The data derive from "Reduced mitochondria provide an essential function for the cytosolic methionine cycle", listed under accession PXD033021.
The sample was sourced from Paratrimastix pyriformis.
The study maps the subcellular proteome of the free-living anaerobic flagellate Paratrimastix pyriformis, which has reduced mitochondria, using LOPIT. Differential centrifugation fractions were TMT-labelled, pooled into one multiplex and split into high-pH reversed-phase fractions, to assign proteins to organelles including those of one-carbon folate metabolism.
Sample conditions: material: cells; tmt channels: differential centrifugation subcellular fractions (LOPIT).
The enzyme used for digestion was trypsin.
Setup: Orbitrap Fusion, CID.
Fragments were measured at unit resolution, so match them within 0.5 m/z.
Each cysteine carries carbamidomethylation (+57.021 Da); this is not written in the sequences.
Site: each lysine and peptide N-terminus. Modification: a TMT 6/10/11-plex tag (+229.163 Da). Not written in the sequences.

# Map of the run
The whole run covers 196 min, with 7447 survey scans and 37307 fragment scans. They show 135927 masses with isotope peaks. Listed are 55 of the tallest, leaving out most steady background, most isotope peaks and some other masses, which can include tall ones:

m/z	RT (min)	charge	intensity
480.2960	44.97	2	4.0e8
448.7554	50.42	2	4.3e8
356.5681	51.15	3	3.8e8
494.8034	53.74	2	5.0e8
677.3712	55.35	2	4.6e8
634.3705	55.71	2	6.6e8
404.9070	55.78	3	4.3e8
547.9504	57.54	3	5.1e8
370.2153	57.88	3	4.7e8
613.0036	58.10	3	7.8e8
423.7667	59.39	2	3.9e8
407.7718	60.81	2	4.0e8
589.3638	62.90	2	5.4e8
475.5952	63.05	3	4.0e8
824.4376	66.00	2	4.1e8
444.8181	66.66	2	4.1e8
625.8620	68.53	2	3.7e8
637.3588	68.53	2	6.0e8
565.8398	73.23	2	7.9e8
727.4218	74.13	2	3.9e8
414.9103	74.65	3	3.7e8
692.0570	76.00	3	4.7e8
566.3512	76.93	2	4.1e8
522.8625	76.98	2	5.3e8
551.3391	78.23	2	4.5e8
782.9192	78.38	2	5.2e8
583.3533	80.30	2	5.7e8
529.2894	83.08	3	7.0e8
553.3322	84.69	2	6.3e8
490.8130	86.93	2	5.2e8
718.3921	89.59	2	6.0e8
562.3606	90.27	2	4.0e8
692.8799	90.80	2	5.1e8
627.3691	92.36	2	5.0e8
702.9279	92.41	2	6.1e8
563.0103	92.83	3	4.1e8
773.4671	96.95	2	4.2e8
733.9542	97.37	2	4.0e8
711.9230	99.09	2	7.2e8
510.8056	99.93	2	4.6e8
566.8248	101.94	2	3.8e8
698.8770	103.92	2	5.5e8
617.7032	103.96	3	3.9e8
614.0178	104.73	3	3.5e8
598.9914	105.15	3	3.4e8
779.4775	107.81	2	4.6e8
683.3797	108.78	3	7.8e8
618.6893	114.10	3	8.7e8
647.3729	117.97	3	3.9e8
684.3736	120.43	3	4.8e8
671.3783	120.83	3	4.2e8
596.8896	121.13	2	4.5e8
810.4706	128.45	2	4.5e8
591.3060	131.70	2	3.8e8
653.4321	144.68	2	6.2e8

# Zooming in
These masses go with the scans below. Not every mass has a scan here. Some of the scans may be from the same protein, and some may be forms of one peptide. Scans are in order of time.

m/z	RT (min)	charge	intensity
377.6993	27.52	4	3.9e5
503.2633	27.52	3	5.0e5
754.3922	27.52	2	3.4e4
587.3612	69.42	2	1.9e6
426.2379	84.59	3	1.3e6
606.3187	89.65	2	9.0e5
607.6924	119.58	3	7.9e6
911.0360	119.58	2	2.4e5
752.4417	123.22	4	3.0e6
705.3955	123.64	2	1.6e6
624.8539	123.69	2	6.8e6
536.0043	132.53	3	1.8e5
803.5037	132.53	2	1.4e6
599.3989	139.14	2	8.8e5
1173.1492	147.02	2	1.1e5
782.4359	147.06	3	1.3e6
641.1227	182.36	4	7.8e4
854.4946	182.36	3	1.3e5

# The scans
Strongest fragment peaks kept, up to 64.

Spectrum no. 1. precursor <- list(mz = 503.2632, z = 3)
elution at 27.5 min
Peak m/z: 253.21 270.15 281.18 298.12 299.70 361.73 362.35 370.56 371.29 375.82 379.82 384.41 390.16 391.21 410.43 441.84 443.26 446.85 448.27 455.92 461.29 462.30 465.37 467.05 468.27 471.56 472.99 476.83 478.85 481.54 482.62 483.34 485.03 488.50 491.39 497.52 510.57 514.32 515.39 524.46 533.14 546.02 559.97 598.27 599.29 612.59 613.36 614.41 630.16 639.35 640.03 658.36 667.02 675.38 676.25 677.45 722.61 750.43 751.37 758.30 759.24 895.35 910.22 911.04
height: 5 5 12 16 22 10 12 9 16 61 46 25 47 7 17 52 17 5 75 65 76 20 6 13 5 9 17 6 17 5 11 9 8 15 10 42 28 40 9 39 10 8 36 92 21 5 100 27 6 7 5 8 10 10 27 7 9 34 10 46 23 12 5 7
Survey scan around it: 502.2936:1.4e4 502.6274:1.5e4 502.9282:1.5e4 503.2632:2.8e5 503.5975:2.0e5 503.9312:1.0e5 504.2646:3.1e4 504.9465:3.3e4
What each peak is: 390.16 y4, 461.29 y5 +A, 598.27 y6 +H, 299.70 y6(2+), 758.30 y7 +C, 379.82 y7(2+), 895.35 y8 +H, 448.27 y8(2+), 533.14 y10(2+) +AV, 443.26 b2 +NV, 514.32 b3 +A, 613.36 b4 +V, 750.43 b5 +H, 375.82 b5(2+), 455.92 b6(2+) +C, 524.46 b7(2+) +H, 559.97 b8(2+) +A, 446.85 b6-18(2+), 658.36 b11-18(2+), 391.21 y4 isotope, 462.30 y5 isotope, 515.39 b3 isotope, 599.29 y6 isotope, 614.41 b4 isotope, 751.37 b5 isotope, 759.24 y7 isotope
Assignment: NVAVHCHAGTGR
Conf.: near certain, 99%
Not ruled out: none

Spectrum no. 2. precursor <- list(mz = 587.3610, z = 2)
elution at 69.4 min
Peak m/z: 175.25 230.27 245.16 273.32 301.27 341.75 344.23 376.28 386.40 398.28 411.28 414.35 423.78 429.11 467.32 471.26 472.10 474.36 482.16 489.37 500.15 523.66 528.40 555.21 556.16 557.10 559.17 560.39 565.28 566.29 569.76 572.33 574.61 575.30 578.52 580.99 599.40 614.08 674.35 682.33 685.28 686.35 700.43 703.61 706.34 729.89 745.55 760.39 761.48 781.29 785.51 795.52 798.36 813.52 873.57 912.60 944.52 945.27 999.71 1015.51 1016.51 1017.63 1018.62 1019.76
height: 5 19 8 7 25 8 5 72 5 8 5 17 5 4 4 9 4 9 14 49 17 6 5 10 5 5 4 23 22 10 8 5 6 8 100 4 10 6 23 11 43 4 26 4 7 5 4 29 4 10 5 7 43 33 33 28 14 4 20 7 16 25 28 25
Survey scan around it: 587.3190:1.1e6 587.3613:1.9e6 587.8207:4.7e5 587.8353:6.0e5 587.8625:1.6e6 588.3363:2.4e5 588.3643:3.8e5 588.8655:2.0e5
What each peak is: 175.25 y1 +R, 474.36 y4 +IVS, 575.30 y5 +T, 760.39 y7 +GQ, 873.57 y8 +L, 301.27 b1 +A, 414.35 b2 +L, 471.26 b3 +G, 599.40 b4 +Q, 700.43 b5 +T, 813.52 b6 +I, 912.60 b7 +V, 999.71 b8 +S, 245.16 y2-17, 344.23 y3-17, 795.52 b6-18, 273.32 a1, 386.40 a2, 785.51 a6, 578.52 precursor-18(2+), 761.48 y7 isotope
Assignment: ALGQTIVSR
Conf.: near certain, 99%
Not ruled out: none

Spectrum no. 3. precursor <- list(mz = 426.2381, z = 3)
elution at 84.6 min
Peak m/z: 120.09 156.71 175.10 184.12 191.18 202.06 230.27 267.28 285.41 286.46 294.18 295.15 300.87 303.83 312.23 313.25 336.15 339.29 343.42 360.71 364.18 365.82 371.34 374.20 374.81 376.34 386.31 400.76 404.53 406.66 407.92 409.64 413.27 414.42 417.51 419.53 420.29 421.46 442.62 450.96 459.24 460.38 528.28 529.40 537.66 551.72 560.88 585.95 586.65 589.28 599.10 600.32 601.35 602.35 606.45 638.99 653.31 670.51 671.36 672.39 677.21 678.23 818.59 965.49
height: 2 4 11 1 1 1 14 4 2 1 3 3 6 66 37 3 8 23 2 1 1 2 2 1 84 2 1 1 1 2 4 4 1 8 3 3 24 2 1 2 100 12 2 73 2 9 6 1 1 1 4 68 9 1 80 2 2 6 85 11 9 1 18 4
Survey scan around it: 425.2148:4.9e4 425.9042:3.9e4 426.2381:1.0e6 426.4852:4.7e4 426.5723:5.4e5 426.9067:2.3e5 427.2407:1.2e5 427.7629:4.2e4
What each peak is: 175.10 y1 +R, 312.23 y2 +H, 156.71 y2(2+), 459.24 y3 +F, 230.27 y3(2+), 606.45 y4 +F, 303.83 y4(2+), 677.21 y5 +A, 339.29 y5(2+), 374.81 y6(2+) +A, 343.42 b1 +I, 414.42 b2 +A, 529.40 b3 +D, 600.32 b4 +A, 300.87 b4(2+), 671.36 b5 +A, 336.15 b5(2+), 818.59 b6 +F, 965.49 b7 +F, 551.72 b8(2+) +H, 294.18 y2-18, 420.29 precursor-18(3+), 120.09 Imm-F, 460.38 y3 isotope, 601.35 b4 isotope, 672.39 b5 isotope, 678.23 y5 isotope
Assignment: IADAAFFHR
Conf.: near certain, 99%
Not ruled out: none

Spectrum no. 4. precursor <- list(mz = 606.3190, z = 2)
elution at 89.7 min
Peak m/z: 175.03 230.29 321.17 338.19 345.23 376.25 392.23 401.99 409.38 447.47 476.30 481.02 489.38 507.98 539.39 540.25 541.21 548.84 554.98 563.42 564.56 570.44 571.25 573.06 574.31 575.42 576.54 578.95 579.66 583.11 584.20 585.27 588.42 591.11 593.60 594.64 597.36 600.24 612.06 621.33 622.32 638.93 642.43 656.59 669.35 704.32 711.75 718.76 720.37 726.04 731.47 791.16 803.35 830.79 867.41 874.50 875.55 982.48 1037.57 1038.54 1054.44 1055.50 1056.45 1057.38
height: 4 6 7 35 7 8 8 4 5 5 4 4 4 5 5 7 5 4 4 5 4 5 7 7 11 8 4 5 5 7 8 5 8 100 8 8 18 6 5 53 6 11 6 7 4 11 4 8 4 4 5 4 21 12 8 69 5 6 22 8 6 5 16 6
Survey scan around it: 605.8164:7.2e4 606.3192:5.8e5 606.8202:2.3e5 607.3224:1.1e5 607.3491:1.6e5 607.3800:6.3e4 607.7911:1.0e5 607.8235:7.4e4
What each peak is: 175.03 y1 +R, 338.19 y2 +Y, 621.33 y5 +LVA, 867.41 y7 +MD, 345.23 b1 +D, 476.30 b2 +M, 591.11 b3 +D, 704.32 b4 +L, 803.35 b5 +V, 874.50 b6 +A, 1037.57 b7 +Y, 321.17 y2-17, 392.23 y3-17, 597.36 precursor-18(2+), 622.32 y5 isotope, 875.55 b6 isotope, 1038.54 b7 isotope
Assignment: DMDLVAYR
Conf.: near certain, 99%
Not ruled out: none

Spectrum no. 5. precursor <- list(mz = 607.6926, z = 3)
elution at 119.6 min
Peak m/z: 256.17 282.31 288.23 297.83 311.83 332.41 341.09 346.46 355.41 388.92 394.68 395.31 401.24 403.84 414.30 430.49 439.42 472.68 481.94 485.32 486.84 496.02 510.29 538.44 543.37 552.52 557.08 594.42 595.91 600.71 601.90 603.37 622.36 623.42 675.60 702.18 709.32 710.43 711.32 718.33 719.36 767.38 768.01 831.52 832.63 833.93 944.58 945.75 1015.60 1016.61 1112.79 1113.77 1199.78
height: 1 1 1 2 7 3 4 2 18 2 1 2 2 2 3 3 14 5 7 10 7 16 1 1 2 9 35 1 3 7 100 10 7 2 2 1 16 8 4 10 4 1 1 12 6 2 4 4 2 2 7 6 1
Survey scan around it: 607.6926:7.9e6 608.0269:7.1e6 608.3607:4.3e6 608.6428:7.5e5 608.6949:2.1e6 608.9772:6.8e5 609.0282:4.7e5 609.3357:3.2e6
What each peak is: 288.23 y2 +LR, 603.37 y5 +MAL, 718.33 y6 +D, 831.52 y7 +L, 944.58 y8 +I, 472.68 y8(2+), 1015.60 y9 +A, 1112.79 y10 +P, 557.08 y10(2+), 1199.78 y11 +S, 414.30 b2 +IA, 485.32 b3 +A, 622.36 b4 +H, 311.83 b4(2+), 709.32 b5 +S, 355.41 b5(2+), 439.42 b7(2+) +PA, 496.02 b8(2+) +I, 552.52 b9(2+) +L, 675.60 b11(2+) +DM, 486.84 b8-18(2+), 601.90 precursor-18(3+), 623.42 b4 isotope, 710.43 b5 isotope, 719.36 y6 isotope, 832.63 y7 isotope
Assignment: IAAHSPAILDMALLR
Conf.: near certain, 99%
Not ruled out: none

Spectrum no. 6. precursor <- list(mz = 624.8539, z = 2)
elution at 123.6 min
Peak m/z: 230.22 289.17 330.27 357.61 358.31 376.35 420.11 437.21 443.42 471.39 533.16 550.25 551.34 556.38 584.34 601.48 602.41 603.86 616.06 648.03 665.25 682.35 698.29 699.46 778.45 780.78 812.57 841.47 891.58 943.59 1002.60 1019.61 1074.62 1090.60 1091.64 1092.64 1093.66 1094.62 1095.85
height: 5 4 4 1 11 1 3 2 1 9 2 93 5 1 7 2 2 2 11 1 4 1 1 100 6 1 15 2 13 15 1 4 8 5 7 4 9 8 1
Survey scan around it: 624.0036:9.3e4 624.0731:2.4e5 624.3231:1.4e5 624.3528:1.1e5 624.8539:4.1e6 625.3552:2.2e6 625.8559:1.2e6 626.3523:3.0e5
What each peak is: 437.21 y3 +MMR, 550.25 y4 +I, 665.25 y5 +D, 778.45 y6 +L, 891.58 y7 +L, 358.31 b1 +Q, 471.39 b2 +L, 584.34 b3 +L, 699.46 b4 +D, 812.57 b5 +I, 943.59 b6 +M, 1074.62 b7 +M, 289.17 y2-17, 420.11 y3-17, 330.27 a1, 616.06 precursor-18(2+), 551.34 y4 isotope
Assignment: QLLDIMMR
Conf.: near certain, 99%
Not ruled out: none

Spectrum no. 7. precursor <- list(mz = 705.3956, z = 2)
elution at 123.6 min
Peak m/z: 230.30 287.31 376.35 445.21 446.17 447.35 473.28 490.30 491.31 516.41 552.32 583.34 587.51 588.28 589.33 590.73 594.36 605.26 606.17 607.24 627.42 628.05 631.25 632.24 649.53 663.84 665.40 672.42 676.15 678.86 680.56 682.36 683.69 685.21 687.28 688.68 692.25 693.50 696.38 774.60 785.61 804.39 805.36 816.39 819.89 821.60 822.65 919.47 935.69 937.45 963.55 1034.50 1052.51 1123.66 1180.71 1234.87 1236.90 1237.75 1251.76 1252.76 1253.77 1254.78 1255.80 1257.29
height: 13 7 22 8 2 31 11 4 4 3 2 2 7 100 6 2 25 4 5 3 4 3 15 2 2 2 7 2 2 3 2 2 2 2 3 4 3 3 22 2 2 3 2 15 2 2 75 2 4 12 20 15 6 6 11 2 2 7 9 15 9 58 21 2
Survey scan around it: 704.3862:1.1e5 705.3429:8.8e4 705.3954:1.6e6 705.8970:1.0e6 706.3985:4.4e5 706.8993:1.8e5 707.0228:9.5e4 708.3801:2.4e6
What each peak is: 376.35 y1 +K, 447.35 y2 +A, 594.36 y3 +F, 822.65 y5 +DL, 937.45 y6 +D, 1123.66 y7 +W, 287.31 b1 +G, 473.28 b2 +W, 588.28 b3 +D, 816.39 b5 +DL, 963.55 b6 +F, 1034.50 b7 +A, 919.47 y6-18, 445.21 a2, 696.38 precursor-18(2+), 589.33 b3 isotope
Assignment: GWDDLFAK
Conf.: near certain, 99%
Not ruled out: none

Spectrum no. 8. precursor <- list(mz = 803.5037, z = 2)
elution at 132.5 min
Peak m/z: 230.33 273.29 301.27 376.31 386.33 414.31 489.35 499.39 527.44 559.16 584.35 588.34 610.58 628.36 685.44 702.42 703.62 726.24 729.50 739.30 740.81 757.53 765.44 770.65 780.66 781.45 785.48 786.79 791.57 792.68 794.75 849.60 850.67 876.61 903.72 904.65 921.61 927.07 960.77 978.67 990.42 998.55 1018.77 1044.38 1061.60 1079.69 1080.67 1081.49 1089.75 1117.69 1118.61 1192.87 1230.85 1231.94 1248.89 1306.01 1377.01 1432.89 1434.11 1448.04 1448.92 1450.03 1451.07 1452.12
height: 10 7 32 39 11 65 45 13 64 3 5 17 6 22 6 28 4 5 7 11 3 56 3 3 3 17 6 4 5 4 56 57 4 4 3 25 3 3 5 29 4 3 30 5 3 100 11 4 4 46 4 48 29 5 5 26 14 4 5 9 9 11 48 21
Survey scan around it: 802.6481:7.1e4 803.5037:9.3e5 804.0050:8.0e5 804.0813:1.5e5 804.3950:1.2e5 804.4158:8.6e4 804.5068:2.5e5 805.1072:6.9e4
What each peak is: 376.31 y1 +K, 489.35 y2 +L, 588.34 y3 +V, 702.42 y4 +N, 849.60 y5 +F, 978.67 y6 +E, 1079.69 y7 +T, 1192.87 y8 +I, 1306.01 y9 +L, 301.27 b1 +A, 414.31 b2 +L, 527.44 b3 +I, 628.36 b4 +T, 757.53 b5 +E, 904.65 b6 +F, 1018.77 b7 +N, 1117.69 b8 +V, 1230.85 b9 +L, 685.44 y4-17, 960.77 y6-18, 1061.60 y7-18, 610.58 b4-18, 273.29 a1, 386.33 a2, 499.39 a3, 729.50 a5, 876.61 a6, 1089.75 a8, 794.75 precursor-18(2+), 703.62 y4 isotope, 850.67 y5 isotope, 1080.67 y7 isotope, 1118.61 b8 isotope, 1231.94 b9 isotope
Assignment: ALITEFNVLK
Conf.: near certain, 99%
Not ruled out: none

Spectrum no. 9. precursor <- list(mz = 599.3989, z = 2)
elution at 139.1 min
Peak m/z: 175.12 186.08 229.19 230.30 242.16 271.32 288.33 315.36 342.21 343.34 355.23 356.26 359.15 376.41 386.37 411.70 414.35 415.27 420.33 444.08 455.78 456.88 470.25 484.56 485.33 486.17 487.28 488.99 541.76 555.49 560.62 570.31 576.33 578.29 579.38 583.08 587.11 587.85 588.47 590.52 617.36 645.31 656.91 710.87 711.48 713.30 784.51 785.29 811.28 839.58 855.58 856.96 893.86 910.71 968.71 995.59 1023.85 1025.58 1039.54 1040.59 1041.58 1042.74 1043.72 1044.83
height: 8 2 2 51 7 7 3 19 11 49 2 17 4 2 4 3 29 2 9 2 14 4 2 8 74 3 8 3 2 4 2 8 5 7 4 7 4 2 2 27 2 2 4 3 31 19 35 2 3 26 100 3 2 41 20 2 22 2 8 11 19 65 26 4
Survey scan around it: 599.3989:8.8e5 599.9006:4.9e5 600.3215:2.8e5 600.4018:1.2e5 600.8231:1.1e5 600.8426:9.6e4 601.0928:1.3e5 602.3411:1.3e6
What each peak is: 175.12 y1 +R, 288.33 y2 +L, 359.15 y3 +A, 487.28 y4 +Q, 713.30 y6 +IL, 784.51 y7 +A, 855.58 y8 +A, 343.34 b1 +I, 414.35 b2 +A, 485.33 b3 +A, 711.48 b5 +IL, 839.58 b6 +Q, 910.71 b7 +A, 1023.85 b8 +L, 342.21 y3-17, 470.25 y4-17, 315.36 a1, 386.37 a2, 590.52 precursor-18(2+), 415.27 b2 isotope, 486.17 b3 isotope
Assignment: IAAILQALR
Conf.: very likely, 95%
Not ruled out: none

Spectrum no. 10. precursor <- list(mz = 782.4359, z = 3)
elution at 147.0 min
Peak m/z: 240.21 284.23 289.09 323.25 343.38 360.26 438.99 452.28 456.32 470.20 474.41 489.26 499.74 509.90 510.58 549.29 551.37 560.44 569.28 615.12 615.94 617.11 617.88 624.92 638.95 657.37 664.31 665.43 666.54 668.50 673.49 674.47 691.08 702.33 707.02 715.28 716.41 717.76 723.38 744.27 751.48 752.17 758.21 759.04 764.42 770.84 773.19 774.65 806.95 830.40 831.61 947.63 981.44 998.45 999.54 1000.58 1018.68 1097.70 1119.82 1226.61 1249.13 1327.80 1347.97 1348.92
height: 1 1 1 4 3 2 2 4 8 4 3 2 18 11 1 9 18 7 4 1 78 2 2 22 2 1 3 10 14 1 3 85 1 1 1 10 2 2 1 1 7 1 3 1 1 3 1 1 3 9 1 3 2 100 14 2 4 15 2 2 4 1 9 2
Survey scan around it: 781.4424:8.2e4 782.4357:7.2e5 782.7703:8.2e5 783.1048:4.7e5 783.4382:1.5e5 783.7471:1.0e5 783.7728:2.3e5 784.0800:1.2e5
What each peak is: 715.28 y6, 830.40 y7 +D, 998.45 y9 +PA, 499.74 y9(2+), 1097.70 y10 +V, 549.29 y10(2+), 1226.61 y11 +E, 664.31 y12(2+) +T, 343.38 b1 +L, 456.32 b2 +L, 666.54 b4 +PL, 947.63 b7 +LPA, 474.41 b7(2+), 1018.68 b8 +A, 509.90 b8(2+), 560.44 b9(2+) +T, 624.92 b10(2+) +E, 1347.97 b11 +V, 674.47 b11(2+), 615.94 b10-18(2+), 665.43 b11-18(2+), 806.95 b14-18(2+), 716.41 y6 isotope, 999.54 y9 isotope, 1348.92 b11 isotope
Assignment: LLPLLPAATEVPADPEEANR
Conf.: near certain, 99%
Not ruled out: none

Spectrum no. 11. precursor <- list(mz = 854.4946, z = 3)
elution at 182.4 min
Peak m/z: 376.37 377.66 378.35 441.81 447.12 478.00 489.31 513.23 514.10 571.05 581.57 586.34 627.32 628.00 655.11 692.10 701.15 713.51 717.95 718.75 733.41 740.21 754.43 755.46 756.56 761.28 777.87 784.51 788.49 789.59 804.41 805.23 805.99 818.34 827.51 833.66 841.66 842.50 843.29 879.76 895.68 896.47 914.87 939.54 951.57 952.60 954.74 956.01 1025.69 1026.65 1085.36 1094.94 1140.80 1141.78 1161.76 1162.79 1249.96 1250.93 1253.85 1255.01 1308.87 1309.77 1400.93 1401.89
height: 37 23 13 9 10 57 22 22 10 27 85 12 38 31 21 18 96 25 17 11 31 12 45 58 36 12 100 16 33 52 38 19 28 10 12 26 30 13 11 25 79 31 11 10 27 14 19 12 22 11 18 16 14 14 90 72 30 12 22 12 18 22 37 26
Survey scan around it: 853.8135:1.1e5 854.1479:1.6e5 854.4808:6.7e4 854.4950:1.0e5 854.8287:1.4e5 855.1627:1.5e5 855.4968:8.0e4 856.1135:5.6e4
What each peak is: 376.37 y1 +K, 489.31 y2 +L, 733.41 y4 +DE, 951.57 y6 +FA, 1161.76 y8 +PL, 581.57 y8(2+), 1308.87 y9 +M(ox), 655.11 y9(2+), 713.51 b5, 784.51 b6 +A, 841.66 b7 +G, 954.74 b8 +L, 478.00 b8(2+), 1025.69 b9 +A, 1140.80 b10 +D, 571.05 b10(2+), 1253.85 b11 +L, 627.32 b11(2+), 1400.93 b12 +M(ox), 701.15 b12(2+), 805.99 b14(2+) +PL, 879.76 b15(2+) +F, 692.10 b12-18(2+), 804.41 y12(2+) or y5, 842.50 b7 isotope, 952.60 y6 isotope, 1026.65 b9 isotope, 1162.79 y8 isotope, 1255.01 b11 isotope, 1401.89 b12 isotope
Assignment: VLTAVAGLADLM(ox)PLFADELK
Conf.: near certain, 99%
Not ruled out: none

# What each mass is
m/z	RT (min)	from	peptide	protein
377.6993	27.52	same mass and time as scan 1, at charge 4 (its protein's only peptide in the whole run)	NVAVHCHAGTGR	Tyrosine specific protein phosphatases domain-containing protein (A0ABQ8UP00) (rests on one peptide)
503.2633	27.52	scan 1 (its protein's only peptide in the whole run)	NVAVHCHAGTGR	Tyrosine specific protein phosphatases domain-containing protein (A0ABQ8UP00) (rests on one peptide)
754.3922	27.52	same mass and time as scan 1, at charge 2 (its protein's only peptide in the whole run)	NVAVHCHAGTGR	Tyrosine specific protein phosphatases domain-containing protein (A0ABQ8UP00) (rests on one peptide)
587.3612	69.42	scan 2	ALGQTIVSR	2'-5' RNA ligase (A0ABQ8UF59)
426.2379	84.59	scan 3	IADAAFFHR	Dynein heavy chain, cytoplasmic (A0ABQ8UVI2)
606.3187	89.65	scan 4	DMDLVAYR	Dynein heavy chain, cytoplasmic (A0ABQ8UVI2)
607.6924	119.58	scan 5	IAAHSPAILDMALLR	AP-3 complex subunit delta (A0ABQ9YMM5)
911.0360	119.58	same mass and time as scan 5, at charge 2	IAAHSPAILDMALLR	AP-3 complex subunit delta (A0ABQ9YMM5)
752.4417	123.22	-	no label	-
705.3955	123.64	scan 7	GWDDLFAK	Dynein heavy chain, cytoplasmic (A0ABQ8UVI2)
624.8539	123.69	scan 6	QLLDIMMR	AP-3 complex subunit delta (A0ABQ9YMM5)
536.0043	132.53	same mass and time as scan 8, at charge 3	ALITEFNVLK	Dynein heavy chain, cytoplasmic (A0ABQ8UVI2)
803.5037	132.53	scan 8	ALITEFNVLK	Dynein heavy chain, cytoplasmic (A0ABQ8UVI2)
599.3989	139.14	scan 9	IAAILQALR	Dynein heavy chain, cytoplasmic (A0ABQ8UVI2)
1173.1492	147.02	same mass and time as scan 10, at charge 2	LLPLLPAATEVPADPEEANR	2'-5' RNA ligase (A0ABQ8UF59)
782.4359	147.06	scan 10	LLPLLPAATEVPADPEEANR	2'-5' RNA ligase (A0ABQ8UF59)
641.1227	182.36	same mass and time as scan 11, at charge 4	VLTAVAGLADLM(ox)PLFADELK	AP-3 complex subunit delta (A0ABQ9YMM5)
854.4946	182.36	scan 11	VLTAVAGLADLM(ox)PLFADELK	AP-3 complex subunit delta (A0ABQ9YMM5)

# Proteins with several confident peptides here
- Scans 2 and 10: 2 peptides of 2'-5' RNA ligase (PAPYR_8858, A0ABQ8UF59). These scans cover residues 436-455 and 554-562 of its 570 residues.
- Scans 3, 4, 7, 8 and 9: 5 peptides of Dynein heavy chain, cytoplasmic (PAPYR_1884, A0ABQ8UVI2). These scans cover residues 279-288, 774-782, 1437-1444, 1452-1459 and 1849-1857 of its 5169 residues.
- Scans 5, 6 and 11: 3 peptides of AP-3 complex subunit delta (PAPYR_1973, A0ABQ9YMM5). These scans cover residues 460-467, 554-568 and 745-764 of its 915 residues.